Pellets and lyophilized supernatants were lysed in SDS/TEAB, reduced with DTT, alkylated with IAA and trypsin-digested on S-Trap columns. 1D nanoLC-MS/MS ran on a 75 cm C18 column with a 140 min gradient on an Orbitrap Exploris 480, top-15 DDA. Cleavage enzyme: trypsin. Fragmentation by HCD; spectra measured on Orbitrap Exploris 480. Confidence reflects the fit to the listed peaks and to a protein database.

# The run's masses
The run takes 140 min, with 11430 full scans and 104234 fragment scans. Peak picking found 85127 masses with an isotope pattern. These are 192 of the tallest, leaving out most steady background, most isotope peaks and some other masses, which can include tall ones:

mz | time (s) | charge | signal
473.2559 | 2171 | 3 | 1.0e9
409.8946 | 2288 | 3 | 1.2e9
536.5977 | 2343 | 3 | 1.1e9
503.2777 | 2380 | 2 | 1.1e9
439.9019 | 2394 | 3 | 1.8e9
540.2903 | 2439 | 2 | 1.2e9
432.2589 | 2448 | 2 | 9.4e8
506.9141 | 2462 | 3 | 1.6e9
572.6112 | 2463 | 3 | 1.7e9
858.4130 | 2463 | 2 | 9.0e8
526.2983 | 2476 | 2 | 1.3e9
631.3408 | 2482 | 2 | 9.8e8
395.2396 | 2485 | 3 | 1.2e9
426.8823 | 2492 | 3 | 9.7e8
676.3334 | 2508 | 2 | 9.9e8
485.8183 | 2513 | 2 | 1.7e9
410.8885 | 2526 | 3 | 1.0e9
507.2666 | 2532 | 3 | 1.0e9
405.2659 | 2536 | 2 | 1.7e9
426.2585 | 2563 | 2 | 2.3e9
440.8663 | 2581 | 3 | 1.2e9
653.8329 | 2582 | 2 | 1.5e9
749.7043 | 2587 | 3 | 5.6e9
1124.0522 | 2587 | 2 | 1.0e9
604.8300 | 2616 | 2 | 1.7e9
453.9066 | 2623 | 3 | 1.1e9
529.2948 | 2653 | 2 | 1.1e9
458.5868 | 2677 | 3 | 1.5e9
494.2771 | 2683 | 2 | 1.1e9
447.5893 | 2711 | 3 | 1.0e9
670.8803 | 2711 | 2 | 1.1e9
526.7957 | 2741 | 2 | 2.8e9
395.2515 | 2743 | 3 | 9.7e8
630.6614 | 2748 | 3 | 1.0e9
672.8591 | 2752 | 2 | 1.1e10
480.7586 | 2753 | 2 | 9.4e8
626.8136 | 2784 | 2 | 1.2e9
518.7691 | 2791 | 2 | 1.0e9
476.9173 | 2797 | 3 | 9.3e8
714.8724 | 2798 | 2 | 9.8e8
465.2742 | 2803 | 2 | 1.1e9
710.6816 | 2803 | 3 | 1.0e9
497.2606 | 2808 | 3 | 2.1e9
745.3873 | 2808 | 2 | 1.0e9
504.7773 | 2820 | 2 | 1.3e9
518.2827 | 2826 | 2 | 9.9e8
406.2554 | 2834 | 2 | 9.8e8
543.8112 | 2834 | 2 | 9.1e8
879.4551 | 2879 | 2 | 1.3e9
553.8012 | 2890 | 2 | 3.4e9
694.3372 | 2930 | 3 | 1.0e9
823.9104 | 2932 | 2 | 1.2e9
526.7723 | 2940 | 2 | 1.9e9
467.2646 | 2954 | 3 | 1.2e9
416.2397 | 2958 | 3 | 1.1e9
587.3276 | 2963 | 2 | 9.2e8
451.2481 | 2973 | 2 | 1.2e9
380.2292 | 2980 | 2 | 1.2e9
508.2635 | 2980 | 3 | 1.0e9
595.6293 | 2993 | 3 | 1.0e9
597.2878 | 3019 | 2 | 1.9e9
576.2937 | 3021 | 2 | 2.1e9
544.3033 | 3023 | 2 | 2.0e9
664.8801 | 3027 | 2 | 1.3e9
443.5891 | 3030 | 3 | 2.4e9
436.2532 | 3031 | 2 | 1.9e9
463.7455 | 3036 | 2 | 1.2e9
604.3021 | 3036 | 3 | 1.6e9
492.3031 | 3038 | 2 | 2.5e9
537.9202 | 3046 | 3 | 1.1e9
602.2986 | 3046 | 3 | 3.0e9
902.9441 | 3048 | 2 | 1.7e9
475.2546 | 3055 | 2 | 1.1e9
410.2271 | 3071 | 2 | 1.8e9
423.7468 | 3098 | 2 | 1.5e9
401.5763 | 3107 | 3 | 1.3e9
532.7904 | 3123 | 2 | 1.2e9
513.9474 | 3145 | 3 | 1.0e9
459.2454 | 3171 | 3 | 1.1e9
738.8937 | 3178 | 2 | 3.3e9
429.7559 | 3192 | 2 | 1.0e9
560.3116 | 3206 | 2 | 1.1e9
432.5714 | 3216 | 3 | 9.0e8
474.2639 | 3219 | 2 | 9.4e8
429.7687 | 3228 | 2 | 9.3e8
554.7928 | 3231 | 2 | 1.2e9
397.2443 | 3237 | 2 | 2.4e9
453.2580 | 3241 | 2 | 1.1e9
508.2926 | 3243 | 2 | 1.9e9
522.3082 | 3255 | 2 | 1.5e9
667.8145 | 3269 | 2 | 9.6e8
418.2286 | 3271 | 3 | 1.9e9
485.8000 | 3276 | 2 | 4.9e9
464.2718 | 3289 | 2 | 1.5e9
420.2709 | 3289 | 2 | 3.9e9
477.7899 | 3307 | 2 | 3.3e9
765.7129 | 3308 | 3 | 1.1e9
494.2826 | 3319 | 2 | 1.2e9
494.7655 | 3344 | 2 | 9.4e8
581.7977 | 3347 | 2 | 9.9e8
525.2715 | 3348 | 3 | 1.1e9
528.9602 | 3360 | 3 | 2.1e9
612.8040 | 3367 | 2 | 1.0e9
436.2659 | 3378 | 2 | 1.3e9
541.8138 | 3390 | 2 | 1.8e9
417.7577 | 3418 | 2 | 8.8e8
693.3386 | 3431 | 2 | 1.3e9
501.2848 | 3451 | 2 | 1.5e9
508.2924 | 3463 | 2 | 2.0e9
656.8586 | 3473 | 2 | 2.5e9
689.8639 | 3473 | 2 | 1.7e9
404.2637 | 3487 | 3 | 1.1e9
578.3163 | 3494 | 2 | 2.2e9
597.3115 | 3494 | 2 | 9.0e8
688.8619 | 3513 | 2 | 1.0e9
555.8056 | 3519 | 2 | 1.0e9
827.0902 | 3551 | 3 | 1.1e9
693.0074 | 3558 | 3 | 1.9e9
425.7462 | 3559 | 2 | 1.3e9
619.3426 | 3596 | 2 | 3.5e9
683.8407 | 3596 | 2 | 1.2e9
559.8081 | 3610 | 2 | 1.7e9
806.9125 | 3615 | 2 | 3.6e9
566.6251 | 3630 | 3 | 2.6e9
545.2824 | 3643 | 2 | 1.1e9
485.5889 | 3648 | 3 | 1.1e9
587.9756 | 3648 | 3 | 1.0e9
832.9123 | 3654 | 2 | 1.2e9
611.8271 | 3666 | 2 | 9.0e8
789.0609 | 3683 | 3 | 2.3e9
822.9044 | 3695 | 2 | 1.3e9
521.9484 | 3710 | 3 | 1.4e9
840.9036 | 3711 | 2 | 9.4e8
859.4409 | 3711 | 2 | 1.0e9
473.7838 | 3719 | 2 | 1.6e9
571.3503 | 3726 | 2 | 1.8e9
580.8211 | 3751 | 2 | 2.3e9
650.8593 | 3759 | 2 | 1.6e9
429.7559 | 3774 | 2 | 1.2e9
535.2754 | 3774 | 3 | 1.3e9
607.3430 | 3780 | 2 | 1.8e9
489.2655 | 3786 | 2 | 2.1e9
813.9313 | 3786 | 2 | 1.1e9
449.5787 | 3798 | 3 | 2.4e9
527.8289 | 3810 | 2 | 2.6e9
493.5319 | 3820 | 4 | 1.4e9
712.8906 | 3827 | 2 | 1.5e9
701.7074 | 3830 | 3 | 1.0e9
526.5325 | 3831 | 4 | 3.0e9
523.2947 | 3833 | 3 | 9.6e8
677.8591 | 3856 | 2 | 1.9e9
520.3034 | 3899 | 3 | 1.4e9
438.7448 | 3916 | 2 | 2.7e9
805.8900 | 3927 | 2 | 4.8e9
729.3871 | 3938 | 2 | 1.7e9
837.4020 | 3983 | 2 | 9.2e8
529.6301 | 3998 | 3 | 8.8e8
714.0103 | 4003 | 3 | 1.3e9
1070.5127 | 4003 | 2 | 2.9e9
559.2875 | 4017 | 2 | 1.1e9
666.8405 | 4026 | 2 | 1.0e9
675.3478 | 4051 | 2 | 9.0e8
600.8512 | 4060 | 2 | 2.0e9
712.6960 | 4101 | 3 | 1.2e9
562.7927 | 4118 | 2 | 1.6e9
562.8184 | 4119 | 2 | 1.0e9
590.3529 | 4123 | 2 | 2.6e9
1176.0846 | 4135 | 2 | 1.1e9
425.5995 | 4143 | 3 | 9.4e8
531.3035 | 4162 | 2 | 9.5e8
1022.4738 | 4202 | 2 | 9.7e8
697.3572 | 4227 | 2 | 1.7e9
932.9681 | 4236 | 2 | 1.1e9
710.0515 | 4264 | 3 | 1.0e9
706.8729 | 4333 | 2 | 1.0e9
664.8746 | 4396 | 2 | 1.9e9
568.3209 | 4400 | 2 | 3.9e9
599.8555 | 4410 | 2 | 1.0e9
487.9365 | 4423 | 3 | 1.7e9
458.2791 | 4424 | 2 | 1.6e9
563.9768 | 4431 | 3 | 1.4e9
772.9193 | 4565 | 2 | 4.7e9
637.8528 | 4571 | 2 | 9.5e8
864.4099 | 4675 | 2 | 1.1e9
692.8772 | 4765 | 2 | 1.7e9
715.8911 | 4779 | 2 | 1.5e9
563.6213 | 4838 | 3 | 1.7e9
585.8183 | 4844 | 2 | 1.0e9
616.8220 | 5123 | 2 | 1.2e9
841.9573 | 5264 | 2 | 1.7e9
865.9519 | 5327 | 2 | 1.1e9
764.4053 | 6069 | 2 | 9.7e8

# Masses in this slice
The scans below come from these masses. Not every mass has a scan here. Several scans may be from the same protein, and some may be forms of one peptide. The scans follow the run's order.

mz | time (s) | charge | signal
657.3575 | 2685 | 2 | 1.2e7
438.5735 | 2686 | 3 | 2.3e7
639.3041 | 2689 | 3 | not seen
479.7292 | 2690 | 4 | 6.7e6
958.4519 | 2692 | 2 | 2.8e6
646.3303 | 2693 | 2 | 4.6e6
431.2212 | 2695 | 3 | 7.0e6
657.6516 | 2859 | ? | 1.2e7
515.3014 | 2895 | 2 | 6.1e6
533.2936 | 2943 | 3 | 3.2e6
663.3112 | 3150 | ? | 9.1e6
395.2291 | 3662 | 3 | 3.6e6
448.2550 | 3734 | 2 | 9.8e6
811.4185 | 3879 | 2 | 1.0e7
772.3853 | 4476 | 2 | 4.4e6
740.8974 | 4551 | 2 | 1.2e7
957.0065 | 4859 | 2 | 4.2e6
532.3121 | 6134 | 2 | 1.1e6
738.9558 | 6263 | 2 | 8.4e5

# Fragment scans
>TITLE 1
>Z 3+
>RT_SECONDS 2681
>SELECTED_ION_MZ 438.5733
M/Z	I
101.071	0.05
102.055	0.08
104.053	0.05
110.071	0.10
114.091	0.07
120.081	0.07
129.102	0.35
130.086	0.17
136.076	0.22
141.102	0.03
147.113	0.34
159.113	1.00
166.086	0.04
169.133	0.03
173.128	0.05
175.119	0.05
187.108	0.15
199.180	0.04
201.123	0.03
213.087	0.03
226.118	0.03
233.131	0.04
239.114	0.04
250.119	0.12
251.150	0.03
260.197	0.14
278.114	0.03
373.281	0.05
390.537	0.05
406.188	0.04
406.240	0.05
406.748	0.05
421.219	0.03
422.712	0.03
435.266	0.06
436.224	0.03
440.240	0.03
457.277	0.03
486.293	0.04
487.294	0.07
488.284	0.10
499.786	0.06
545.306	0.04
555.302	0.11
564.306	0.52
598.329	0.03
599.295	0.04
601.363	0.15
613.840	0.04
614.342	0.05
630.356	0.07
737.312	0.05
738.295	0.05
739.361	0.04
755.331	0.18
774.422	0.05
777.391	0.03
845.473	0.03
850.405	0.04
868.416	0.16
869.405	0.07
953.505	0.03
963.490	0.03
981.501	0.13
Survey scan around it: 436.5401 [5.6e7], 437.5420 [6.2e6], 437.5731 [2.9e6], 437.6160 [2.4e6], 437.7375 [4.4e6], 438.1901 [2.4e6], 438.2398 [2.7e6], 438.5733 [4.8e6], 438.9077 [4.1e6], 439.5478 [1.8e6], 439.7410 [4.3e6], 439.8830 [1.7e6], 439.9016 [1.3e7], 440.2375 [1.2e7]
Proposed sequence: SVEEQRPDILK [almost certain, 99%]
Peak identities:
101.07 immonium Q
102.06 immonium E
129.10 y1-H2O
130.09 y1-NH3
147.11 y1
159.11 a2
187.11 b2
213.09 internal PD
260.20 y2
373.28 y3
435.27 y7^2
499.79 y8^2
555.30 y9-H2O^2
564.31 y9^2
613.84 y10^2
614.34 y10^2 isotope

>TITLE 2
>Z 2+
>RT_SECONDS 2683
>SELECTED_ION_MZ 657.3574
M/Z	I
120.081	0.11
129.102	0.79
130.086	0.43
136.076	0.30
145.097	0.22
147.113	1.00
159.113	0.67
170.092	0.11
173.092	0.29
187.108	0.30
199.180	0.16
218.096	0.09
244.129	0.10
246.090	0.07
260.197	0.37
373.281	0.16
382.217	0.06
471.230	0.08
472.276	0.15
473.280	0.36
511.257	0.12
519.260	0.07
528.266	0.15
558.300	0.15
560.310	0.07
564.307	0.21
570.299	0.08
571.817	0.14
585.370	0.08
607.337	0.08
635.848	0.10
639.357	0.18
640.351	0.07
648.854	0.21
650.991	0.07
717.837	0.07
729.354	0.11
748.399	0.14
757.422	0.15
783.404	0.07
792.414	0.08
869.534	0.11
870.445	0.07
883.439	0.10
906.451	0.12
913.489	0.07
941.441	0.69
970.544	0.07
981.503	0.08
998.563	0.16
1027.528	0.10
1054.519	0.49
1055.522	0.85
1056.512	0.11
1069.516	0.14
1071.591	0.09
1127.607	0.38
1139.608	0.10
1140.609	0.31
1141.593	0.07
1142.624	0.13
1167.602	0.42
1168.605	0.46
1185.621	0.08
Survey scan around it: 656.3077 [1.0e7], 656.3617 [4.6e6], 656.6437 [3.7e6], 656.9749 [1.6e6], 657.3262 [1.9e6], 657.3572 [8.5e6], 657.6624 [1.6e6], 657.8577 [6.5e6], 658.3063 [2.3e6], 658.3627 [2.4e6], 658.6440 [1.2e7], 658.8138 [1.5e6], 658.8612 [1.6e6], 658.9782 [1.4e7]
Same neutral mass as scan 1, in a different charge state and at about the same time. The peaks in common include that scan's b2, y1, y2, y3 and y9^2.
Proposed sequence: SVEEQRPDILK [almost certain, 98%]
Peak identities:
129.10 y1-H2O
130.09 y1-NH3
147.11 y1
159.11 a2
187.11 b2
260.20 y2
373.28 y3
382.22 internal QRP
564.31 y9^2
729.35 b6
941.44 b8
998.56 y8
1054.52 b9
1127.61 y9
1139.61 a10
1167.60 b10
1168.61 b10 isotope

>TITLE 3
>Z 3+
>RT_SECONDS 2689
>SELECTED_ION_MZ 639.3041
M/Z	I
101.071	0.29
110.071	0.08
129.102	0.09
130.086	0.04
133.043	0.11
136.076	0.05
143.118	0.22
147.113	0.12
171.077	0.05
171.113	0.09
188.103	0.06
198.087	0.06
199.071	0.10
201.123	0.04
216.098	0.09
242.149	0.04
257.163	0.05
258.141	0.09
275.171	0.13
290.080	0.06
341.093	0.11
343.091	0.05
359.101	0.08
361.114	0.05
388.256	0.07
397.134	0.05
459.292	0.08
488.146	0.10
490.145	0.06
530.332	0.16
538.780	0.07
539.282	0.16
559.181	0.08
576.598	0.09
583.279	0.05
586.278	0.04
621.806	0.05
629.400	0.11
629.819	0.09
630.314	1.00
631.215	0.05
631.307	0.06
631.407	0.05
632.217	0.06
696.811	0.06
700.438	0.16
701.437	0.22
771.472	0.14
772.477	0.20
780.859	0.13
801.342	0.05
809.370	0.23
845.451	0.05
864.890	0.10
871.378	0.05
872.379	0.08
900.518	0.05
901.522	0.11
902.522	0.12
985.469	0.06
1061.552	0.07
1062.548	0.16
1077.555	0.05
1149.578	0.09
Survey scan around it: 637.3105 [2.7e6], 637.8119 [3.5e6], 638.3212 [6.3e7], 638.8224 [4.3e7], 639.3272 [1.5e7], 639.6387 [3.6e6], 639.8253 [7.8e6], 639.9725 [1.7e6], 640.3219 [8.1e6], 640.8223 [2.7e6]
Proposed sequence: GLQGPADGDYDKLHAC(cam)AK [highly likely, 90%]
Peak identities:
101.07 immonium Q
110.07 immonium H
129.10 y1-H2O
130.09 y1-NH3
133.04 immonium C(cam)
136.08 immonium Y
143.12 a2
147.11 y1
171.11 b2
201.12 y2-NH3
586.28 y5
696.81 y12^2
780.86 y14^2
809.37 y15^2
864.89 y16-NH3^2
Apparently also in the isolation window: QSC(cam)EAAVAAIQK, 2+, precursor 638.32. Ions: b2 216.10, y2 275.17, y3 388.26, y4 459.29, y5 530.33, y6 629.40, y7 700.44, y8 771.47, y9 900.52

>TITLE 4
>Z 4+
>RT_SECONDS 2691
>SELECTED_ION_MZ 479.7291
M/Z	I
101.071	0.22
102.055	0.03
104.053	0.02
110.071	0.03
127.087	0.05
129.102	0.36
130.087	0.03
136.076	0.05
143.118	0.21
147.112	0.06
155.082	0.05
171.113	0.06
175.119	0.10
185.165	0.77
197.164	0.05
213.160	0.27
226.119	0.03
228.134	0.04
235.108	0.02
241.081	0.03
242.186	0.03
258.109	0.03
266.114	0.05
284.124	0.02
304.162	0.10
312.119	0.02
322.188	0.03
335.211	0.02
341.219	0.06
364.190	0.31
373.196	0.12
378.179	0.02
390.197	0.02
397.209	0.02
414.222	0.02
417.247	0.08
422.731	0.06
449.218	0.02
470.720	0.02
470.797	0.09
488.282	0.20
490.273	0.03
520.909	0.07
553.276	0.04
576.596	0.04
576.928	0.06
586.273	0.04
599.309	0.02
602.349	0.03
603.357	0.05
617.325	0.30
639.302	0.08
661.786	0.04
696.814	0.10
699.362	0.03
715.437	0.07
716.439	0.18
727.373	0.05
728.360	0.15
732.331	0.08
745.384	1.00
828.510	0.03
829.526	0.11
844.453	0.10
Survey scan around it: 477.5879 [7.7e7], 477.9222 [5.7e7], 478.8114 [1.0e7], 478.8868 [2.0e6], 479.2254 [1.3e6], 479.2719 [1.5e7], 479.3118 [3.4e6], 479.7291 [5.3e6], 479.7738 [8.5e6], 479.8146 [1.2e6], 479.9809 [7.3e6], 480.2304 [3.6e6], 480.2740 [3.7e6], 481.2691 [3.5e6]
The same neutral mass as scan 3, in a different charge state and at about the same time. Recurring here: that scan's b2, y1, y5 and y12^2.
Proposed sequence: GLQGPADGDYDKLHAC(cam)AK [highly likely, 90%]
Peak identities:
101.07 immonium Q
110.07 immonium H
129.10 y1-H2O
130.09 y1-NH3
136.08 immonium Y
143.12 a2
147.11 y1
171.11 b2
378.18 y3
449.22 y4
520.91 y14^3
553.28 y9^2
586.27 y5
639.30 b7
696.81 y12^2
699.36 y6
732.33 y13^2
Apparently also in the isolation window: LVQEALER, 2+, precursor 479.27. Ions: y1 175.12, b2 213.16, y2 304.16, b3 341.22, y3 417.25, y4 488.28, y5 617.33, y6 745.38, y7 844.45

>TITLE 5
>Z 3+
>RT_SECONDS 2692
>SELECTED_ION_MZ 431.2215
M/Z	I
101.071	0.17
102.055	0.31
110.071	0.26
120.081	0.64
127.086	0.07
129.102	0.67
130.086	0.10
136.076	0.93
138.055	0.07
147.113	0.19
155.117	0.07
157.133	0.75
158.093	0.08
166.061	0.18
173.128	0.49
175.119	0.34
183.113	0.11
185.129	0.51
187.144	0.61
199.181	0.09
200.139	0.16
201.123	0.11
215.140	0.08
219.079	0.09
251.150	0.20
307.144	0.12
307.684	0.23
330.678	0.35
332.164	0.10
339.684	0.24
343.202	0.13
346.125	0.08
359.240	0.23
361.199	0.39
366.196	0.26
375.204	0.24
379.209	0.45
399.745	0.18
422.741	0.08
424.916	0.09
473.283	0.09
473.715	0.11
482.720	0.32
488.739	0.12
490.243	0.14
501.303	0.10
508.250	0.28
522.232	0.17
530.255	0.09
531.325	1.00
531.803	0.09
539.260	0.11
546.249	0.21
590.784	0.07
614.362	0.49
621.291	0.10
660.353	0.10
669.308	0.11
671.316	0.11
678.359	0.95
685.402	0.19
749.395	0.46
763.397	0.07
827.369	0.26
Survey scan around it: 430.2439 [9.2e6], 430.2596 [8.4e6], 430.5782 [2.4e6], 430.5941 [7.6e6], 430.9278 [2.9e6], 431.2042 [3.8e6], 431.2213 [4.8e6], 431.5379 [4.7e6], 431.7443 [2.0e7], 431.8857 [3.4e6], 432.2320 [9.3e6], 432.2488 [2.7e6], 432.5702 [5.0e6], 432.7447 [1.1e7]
Proposed sequence: TLIHSAFSQC(cam)K [almost certain, 99%]
Peak identities:
101.07 immonium Q
110.07 immonium H
120.08 immonium F
129.10 y1-H2O
130.09 y1-NH3
147.11 y1
187.14 a2
215.14 b2
307.14 y2
473.72 y8-H2O^2
482.72 y8^2
522.23 y4
530.26 y9-H2O^2
539.26 y9^2
669.31 y5
827.37 y7
Apparently also in the isolation window: LAM(ox)TAAIR, 2+, precursor 431.74. Ions: y1 175.12, b2 185.13, b3 332.16, y3 359.24, y5 531.33, y6 678.36, y7 749.40

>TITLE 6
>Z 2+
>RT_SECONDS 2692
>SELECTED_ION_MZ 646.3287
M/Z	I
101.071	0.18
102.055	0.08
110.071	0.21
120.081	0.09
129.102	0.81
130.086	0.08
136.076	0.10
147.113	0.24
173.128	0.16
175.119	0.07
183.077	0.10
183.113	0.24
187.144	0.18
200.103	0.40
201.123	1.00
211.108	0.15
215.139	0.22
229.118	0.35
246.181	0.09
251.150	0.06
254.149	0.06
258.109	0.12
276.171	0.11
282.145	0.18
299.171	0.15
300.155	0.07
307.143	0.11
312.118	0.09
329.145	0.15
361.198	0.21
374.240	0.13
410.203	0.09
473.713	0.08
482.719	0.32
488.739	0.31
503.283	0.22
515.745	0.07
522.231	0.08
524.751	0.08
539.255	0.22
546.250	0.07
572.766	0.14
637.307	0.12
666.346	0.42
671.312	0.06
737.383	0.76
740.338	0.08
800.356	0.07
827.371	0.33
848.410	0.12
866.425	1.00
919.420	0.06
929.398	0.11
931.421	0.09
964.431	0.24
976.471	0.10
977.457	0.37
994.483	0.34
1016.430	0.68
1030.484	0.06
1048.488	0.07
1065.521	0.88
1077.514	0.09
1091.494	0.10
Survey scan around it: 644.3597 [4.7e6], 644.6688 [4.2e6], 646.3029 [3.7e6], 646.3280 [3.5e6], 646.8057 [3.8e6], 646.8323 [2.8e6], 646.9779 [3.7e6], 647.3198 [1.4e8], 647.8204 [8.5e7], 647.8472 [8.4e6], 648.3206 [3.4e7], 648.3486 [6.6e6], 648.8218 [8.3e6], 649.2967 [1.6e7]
Same neutral mass as scan 5, at another charge and at about the same time. The peaks in common include that scan's b2, y1, y2, y4, y7 and y8^2.
Proposed sequence: TLIHSAFSQC(cam)K [almost certain, 99%]
Peak identities:
101.07 immonium Q
110.07 immonium H
120.08 immonium F
129.10 y1-H2O
130.09 y1-NH3
147.11 y1
187.14 a2
215.14 b2
307.14 y2
473.71 y8-H2O^2
482.72 y8^2
522.23 y4
740.34 y6
827.37 y7
964.43 y8
1077.51 y9
Apparently also in the isolation window: EVAQEAYEQVK, 2+, precursor 647.32. Ions: b2 229.12, y2 246.18, b3 300.16, y3 374.24, y4 503.28, y5 666.35, y6 737.38, y7 866.43, y8 994.48, y9 1065.52

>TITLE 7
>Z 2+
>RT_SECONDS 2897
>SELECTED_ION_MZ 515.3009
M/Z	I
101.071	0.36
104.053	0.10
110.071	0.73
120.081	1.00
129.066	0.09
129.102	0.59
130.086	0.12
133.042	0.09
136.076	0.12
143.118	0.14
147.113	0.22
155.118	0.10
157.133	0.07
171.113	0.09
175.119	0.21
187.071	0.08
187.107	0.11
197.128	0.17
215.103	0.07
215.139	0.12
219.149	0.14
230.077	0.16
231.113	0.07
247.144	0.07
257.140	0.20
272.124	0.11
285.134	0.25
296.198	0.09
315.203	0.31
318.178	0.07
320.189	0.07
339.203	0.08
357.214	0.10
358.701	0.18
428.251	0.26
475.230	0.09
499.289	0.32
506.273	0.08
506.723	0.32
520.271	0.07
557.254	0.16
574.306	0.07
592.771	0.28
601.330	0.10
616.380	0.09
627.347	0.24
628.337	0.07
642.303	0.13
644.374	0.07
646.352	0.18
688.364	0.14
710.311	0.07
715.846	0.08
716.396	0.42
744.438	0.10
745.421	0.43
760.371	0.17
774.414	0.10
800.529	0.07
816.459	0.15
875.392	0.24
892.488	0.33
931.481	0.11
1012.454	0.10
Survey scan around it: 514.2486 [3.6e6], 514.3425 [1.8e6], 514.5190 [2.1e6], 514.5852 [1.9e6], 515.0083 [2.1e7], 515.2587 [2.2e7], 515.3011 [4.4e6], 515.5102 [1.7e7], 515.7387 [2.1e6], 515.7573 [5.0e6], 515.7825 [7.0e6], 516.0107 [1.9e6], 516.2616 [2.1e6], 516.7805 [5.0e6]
Proposed sequence: LTVPVTNTGK [highly likely, 90%]
Peak identities:
129.10 y1-H2O
130.09 y1-NH3
147.11 y1
187.11 y2-NH3
197.13 b2-H2O
215.14 b2
296.20 b3-H2O
358.70 y7^2
520.27 y5
601.33 y6-H2O
716.40 y7
Apparently also in the isolation window: KVEAAQFVATHDGEVC(cam)PAK, 4+, precursor 515.01. Ions: y3 315.20, b3 357.21, b4 428.25, y4 475.23, b5 499.29, y5 574.31, b6 627.35, y7 760.37, b7 774.41, y8 875.39, y9 1012.45

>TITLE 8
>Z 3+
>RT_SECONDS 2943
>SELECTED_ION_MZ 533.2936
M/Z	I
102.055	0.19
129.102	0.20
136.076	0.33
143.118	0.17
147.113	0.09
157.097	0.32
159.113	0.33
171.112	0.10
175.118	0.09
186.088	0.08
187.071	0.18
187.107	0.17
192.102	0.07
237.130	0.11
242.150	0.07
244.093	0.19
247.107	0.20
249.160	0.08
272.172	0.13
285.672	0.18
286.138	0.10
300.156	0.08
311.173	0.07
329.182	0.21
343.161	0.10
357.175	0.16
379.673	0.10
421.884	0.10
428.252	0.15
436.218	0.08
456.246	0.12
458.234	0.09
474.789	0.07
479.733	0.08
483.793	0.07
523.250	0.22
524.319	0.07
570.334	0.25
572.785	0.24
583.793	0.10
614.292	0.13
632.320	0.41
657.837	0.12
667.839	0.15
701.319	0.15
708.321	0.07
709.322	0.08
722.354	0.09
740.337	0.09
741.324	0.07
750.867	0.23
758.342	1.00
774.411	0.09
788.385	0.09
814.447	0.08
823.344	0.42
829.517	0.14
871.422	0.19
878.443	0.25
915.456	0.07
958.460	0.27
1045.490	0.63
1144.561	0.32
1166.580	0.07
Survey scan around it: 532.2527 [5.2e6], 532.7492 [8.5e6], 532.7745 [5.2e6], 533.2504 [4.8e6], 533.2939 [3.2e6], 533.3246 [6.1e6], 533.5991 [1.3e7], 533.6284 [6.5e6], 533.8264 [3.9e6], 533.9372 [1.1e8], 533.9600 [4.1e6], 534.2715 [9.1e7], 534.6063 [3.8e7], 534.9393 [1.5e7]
Proposed sequence: KGDRTDIELPAVQR [about even, 60%]
Peak identities:
102.06 immonium E
175.12 y1
285.67 y5^2
458.23 b8^2
570.33 y5
915.46 b8
Apparently also in the isolation window: VGEGIVSSIGSSENHK, 3+, precursor 533.94. Ions: y1 147.11, b2 157.10, b3 286.14, b4 343.16, b5 456.25, y5 614.29, y6 701.32, y7 758.34, y8 871.42, y9 958.46, y10 1045.49, y11 1144.56

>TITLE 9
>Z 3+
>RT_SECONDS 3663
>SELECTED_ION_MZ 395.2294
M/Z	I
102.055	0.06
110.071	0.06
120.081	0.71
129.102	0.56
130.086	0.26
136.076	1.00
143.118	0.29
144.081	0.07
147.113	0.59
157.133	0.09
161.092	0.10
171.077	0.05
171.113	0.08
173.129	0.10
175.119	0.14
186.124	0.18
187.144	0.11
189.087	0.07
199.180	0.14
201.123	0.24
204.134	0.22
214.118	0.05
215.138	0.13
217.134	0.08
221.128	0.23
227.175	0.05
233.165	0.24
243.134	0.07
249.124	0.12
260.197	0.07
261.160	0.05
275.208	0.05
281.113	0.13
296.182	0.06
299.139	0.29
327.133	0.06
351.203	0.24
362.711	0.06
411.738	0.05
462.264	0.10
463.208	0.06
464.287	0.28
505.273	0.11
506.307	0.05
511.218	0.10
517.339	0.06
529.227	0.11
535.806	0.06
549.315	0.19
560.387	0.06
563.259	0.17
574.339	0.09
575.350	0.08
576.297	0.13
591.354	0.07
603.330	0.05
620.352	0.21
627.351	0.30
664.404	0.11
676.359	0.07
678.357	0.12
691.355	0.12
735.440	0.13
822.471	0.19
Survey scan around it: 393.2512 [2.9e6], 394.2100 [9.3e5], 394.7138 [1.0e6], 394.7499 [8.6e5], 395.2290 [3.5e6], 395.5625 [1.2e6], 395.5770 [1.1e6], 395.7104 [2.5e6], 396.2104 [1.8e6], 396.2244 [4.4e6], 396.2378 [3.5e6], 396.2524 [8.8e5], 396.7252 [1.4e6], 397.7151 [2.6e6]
Proposed sequence: LFTSAFELKK [almost certain, 99%]
Peak identities:
102.06 immonium E
120.08 immonium F
129.10 y1-H2O
130.09 y1-NH3
147.11 y1
233.17 a2
261.16 b2
275.21 y2
411.74 y7^2
462.26 y8^2
517.34 y4
664.40 y5
735.44 y6
822.47 y7

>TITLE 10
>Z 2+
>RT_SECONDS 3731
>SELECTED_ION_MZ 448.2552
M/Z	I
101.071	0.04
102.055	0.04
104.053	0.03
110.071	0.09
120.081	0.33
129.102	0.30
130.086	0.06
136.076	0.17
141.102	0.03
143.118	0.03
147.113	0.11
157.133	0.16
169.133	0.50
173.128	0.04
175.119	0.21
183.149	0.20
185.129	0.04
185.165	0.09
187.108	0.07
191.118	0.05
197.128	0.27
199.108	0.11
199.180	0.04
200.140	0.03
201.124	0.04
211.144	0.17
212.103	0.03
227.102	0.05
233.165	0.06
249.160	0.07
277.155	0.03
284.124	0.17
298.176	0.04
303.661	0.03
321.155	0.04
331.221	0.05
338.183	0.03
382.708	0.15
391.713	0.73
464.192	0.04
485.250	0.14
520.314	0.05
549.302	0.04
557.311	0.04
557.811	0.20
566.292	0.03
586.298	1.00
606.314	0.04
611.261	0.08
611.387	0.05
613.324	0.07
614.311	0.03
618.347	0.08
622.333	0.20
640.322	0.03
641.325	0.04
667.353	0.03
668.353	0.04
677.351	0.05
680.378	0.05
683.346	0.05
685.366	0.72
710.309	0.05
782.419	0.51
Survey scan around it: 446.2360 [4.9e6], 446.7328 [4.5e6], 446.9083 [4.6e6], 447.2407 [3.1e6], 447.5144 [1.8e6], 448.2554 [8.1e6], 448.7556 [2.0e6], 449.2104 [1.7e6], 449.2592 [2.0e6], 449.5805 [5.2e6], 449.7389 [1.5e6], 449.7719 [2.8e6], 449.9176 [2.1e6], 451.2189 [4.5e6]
Proposed sequence: LPVTFYR [almost certain, 99%]
Peak identities:
120.08 immonium F
136.08 immonium Y
169.13 internal PV-CO
173.13 internal VT-CO
175.12 y1
183.15 a2
197.13 internal PV
201.12 internal VT
211.14 b2
298.18 internal PVT
321.16 y2-NH3
338.18 y2
382.71 y6-H2O^2
391.71 y6^2
485.25 y3
586.30 y4
667.35 y5-H2O
685.37 y5
782.42 y6

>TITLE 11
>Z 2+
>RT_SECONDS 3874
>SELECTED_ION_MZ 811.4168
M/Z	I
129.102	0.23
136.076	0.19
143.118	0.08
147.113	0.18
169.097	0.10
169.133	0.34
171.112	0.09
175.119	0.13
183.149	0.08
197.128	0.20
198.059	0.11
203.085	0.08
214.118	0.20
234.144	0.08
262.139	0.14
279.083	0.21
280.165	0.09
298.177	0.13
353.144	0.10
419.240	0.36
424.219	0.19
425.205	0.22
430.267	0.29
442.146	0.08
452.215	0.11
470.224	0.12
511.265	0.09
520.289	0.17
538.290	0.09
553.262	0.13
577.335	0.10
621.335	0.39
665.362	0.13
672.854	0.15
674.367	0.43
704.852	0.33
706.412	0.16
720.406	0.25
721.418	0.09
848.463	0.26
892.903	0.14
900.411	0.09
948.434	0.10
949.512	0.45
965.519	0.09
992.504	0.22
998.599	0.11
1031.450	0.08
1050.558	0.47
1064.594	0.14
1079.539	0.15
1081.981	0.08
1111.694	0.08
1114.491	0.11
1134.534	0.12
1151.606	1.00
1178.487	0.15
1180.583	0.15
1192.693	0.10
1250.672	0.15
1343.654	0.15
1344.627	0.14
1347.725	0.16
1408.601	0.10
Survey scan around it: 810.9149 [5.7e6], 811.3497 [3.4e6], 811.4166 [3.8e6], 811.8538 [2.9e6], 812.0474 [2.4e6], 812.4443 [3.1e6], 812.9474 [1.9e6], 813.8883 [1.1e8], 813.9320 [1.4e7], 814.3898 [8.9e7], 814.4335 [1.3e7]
Proposed sequence: EGSPVTTTQVTTPFR at M+1 [almost certain, 99%]
Peak identities:
169.13 internal PV-CO
175.12 y1
197.13 internal PV
280.17 internal PVT-H2O
298.18 internal PVT
353.14 b4-H2O
419.24 y3
452.22 b5-H2O
470.22 b5
520.29 y4
553.26 b6-H2O
621.34 y5
665.36 y12-H2O^2
674.37 y12^2
720.41 y6
848.46 y7
949.51 y8
1050.56 y9
1151.61 y10
1250.67 y11
1347.73 y12

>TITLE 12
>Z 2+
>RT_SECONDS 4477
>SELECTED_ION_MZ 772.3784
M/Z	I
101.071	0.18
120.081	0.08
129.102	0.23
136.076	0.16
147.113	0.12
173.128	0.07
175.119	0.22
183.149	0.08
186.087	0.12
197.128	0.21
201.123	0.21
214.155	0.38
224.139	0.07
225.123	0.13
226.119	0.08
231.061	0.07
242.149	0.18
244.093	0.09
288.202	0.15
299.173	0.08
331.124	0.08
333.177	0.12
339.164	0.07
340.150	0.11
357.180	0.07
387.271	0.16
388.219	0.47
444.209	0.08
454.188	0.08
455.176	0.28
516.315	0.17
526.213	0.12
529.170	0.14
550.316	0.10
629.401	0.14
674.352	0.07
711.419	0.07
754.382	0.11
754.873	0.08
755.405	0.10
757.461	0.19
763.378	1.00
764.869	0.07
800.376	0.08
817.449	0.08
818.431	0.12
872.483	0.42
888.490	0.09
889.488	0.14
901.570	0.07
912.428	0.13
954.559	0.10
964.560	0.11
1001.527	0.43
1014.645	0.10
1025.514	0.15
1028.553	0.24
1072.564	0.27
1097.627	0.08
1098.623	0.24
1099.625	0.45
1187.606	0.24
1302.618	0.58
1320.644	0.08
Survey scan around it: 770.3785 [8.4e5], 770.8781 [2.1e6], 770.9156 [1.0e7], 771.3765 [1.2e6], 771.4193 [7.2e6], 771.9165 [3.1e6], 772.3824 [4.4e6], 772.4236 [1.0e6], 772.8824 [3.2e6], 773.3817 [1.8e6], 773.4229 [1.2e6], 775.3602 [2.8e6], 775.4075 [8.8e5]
Proposed sequence: QLDDAEDQLEVLR [highly likely, 90%]
Peak identities:
101.07 a1
175.12 y1
214.16 a2
224.14 b2-H2O
225.12 b2-NH3
231.06 internal DD
242.15 b2
244.09 internal DQ
288.20 y2
339.16 b3-H2O
340.15 b3-NH3
357.18 b3
387.27 y3
455.18 b4-NH3
516.32 y4
526.21 b5-NH3
629.40 y5
757.46 y6
763.38 precursor-H2O^2
872.48 y7
1001.53 y8
1072.56 y9
1302.62 y11

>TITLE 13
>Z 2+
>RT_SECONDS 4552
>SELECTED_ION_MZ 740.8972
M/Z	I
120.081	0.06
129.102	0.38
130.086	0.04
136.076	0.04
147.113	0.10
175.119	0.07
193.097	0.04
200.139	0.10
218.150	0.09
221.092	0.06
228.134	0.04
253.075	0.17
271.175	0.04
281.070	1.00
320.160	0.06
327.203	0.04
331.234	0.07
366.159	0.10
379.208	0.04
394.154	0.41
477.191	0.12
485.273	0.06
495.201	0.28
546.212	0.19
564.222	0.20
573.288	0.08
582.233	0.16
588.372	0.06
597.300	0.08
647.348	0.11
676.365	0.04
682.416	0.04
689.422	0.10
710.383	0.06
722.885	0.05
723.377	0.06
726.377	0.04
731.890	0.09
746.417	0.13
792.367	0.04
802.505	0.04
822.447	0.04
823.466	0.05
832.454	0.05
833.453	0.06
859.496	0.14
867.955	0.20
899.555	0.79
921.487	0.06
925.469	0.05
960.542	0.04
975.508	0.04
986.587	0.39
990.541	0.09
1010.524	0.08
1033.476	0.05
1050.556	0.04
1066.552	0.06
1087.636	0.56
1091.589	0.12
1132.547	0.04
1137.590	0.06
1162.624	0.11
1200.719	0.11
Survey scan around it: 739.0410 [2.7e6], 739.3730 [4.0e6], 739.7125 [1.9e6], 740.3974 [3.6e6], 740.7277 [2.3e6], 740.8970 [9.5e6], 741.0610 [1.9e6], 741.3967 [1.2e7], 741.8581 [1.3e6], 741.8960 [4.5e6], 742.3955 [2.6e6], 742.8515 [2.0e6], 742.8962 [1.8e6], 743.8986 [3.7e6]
Proposed sequence: C(pyrocam)HITSPITGTVLAK [more likely than not, 75%]
Peak identities:
129.10 y1-H2O
130.09 y1-NH3
147.11 y1
200.14 y2-H2O
218.15 y2
253.08 a2
281.07 b2
331.23 y3
366.16 a3
394.15 b3
477.19 b4-H2O
495.20 b4
564.22 b5-H2O
582.23 b5
588.37 y6
689.42 y7
731.89 precursor-H2O^2
792.37 b7
802.51 y8
899.56 y9
986.59 y10
1033.48 b10-H2O
1087.64 y11
1132.55 b11-H2O
1200.72 y12

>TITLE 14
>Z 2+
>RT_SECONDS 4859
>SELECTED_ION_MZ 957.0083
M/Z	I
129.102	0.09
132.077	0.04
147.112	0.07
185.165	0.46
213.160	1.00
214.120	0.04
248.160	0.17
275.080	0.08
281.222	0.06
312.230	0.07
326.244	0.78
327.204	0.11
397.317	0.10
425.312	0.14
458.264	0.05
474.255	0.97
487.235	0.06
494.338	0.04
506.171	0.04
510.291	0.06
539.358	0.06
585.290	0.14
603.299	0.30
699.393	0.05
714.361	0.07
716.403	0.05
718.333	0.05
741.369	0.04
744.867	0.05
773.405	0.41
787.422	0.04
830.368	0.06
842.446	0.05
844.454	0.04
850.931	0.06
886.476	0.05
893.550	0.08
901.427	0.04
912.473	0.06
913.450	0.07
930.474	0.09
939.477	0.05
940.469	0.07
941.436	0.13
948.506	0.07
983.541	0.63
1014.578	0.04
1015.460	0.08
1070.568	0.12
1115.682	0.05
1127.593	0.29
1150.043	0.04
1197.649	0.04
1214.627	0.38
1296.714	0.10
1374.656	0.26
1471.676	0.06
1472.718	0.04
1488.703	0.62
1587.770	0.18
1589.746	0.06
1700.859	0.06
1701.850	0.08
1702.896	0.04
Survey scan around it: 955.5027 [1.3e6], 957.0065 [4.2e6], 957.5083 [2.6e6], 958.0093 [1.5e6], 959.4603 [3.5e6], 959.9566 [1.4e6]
Proposed sequence: IVLVNC(cam)SGSPIGLEPETK [almost certain, 99%]
Peak identities:
129.10 y1-H2O
147.11 y1
185.17 a2
213.16 b2
214.12 internal VN
248.16 y2
275.08 internal NC(cam)
312.23 internal VLV
326.24 b3
327.20 internal LVN
397.32 a4
425.31 b4
474.26 y4
487.24 internal LVNC(cam)
510.29 internal PIGLE
539.36 b5
585.29 y5-H2O
603.30 y5
699.39 b6
773.41 y7
850.93 y16^2
913.45 b9-NH3
930.47 b9
983.54 y9
1070.57 y10
1127.59 y11
1214.63 y12
1374.66 y13
1471.68 y14-NH3
1488.70 y14
1587.77 y15
1700.86 y16
1701.85 y16 isotope

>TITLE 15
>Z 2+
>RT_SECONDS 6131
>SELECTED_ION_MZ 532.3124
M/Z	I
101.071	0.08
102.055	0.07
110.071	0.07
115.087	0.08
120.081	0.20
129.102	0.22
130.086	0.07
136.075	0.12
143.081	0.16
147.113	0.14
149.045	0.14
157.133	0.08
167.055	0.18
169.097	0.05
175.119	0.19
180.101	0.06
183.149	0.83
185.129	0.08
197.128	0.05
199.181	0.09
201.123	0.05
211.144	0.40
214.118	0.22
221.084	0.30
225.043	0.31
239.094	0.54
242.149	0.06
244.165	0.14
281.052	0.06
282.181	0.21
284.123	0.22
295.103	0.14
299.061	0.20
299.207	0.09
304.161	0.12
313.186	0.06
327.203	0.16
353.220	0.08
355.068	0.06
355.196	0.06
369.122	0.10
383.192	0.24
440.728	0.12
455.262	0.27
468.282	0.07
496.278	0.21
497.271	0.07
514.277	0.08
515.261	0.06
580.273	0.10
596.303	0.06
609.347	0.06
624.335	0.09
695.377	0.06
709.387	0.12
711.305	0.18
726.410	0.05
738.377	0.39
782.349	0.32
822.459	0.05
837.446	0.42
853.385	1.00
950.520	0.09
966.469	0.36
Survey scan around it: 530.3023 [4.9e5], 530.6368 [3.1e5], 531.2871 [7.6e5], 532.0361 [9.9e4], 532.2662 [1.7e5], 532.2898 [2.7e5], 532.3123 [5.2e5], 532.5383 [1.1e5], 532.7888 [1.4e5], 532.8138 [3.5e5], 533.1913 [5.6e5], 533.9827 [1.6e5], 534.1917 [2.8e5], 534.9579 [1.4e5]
Proposed sequence: unassigned

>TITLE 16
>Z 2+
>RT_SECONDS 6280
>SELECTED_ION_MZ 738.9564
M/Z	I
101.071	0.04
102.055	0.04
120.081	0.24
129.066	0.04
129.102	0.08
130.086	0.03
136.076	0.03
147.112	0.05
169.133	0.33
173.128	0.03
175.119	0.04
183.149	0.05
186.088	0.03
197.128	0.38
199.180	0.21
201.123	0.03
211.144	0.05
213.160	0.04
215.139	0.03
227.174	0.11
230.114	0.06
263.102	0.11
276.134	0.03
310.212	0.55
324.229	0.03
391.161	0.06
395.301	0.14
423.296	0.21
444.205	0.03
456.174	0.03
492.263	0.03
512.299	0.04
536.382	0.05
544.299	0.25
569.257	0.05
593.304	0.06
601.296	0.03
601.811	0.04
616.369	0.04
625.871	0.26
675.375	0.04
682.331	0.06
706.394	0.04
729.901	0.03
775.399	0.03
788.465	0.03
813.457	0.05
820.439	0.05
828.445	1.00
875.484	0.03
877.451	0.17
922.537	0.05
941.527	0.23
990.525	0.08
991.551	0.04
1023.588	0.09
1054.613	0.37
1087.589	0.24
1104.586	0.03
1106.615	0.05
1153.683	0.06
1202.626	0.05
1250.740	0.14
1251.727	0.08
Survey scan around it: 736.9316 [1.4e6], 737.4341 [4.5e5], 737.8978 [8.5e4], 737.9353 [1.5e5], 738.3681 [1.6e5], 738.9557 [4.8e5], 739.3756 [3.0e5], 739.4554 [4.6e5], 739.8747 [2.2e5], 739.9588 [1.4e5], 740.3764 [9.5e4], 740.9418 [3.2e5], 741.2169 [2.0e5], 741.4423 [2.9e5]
Proposed sequence: LIPVLIPDNEILK [almost certain, 99%]
Peak identities:
102.06 immonium E
129.10 y1-H2O
130.09 y1-NH3
147.11 y1
169.13 internal PV-CO
183.15 internal IP-CO
197.13 internal PV
199.18 a2
211.14 internal IP
213.16 internal VL
227.17 b2
310.21 internal IPV
324.23 b3
395.30 a4
423.30 b4
456.17 internal PDNE
536.38 b5
569.26 internal PDNEI
616.37 y5
625.87 y11^2
828.45 y7
941.53 y8
1054.61 y9
1087.59 b10-NH3
1153.68 y10
1250.74 y11
Apparently also in the isolation window: GAFDPLGNLTLM(ox)GR, 2+, precursor 739.37. Ions: b2 129.07, y1 175.12, b3 276.13, b4 391.16, y4 492.26, y5 593.30, b6 601.30, y6 706.39, y7 820.44, y8 877.45, y11 1202.63

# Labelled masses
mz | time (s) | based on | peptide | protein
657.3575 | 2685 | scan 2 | SVEEQRPDILK | emrK
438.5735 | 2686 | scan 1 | SVEEQRPDILK | emrK
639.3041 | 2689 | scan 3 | GLQGPADGDYDKLHAC(cam)AK | Glycoside hydrolase family 3 protein (A0AAQ0LRG4)
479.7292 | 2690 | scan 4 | GLQGPADGDYDKLHAC(cam)AK | Glycoside hydrolase family 3 protein (A0AAQ0LRG4)
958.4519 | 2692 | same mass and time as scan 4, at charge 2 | GLQGPADGDYDKLHAC(cam)AK | Glycoside hydrolase family 3 protein (A0AAQ0LRG4)
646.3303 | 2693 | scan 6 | TLIHSAFSQC(cam)K | Glycoside hydrolase family 3 protein (A0AAQ0LRG4)
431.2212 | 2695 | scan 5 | TLIHSAFSQC(cam)K | Glycoside hydrolase family 3 protein (A0AAQ0LRG4)
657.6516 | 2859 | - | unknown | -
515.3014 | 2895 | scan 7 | LTVPVTNTGK | Glycoside hydrolase family 3 protein (A0AAQ0LRG4)
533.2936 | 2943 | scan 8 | KGDRTDIELPAVQR (uncertain) | Glycoside hydrolase family 3 protein (A0AAQ0LRG4), if the peptide is right
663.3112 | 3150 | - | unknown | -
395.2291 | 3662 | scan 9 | LFTSAFELKK | Uncharacterized protein (A0A415G1G8)
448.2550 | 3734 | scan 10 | LPVTFYR | Glycoside hydrolase family 3 protein (A0AAQ0LRG4)
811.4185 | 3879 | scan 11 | EGSPVTTTQVTTPFR at M+1 | Glycoside hydrolase family 3 protein (A0AAQ0LRG4)
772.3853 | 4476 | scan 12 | QLDDAEDQLEVLR | emrK
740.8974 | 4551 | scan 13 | C(pyrocam)HITSPITGTVLAK (uncertain) | emrK, if the peptide is right
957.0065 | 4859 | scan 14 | IVLVNC(cam)SGSPIGLEPETK | Glycoside hydrolase family 3 protein (A0AAQ0LRG4)
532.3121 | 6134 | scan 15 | unknown | -
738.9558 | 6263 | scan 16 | LIPVLIPDNEILK | Uncharacterized protein (A0A415G1G8)

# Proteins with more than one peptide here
- Scans 1, 2 and 12: 2 peptides of Putative multidrug resistance protein EmrK (emrK, A0A6N2UKJ6, Bacteroides intestinalis). These scans cover residues 85-95 and 127-139 of its 300 residues. Scan 13 may belong here too.
- Scans 3, 4, 5, 6, 7, 10, 11 and 14: 6 peptides of Glycoside hydrolase family 3 protein (DWX27_02445, A0AAQ0LRG4, Bacteroides intestinalis). These scans cover residues 167-184, 443-453, 471-485, 652-669, 702-708 and 766-775 of its 862 residues. Scan 8 may belong here too.
- Scans 9 and 16: 2 peptides of Uncharacterized protein (DW075_01170, A0A415G1G8, Bacteroides xylanisolvens). These scans cover residues 60-72 and 77-86 of its 95 residues.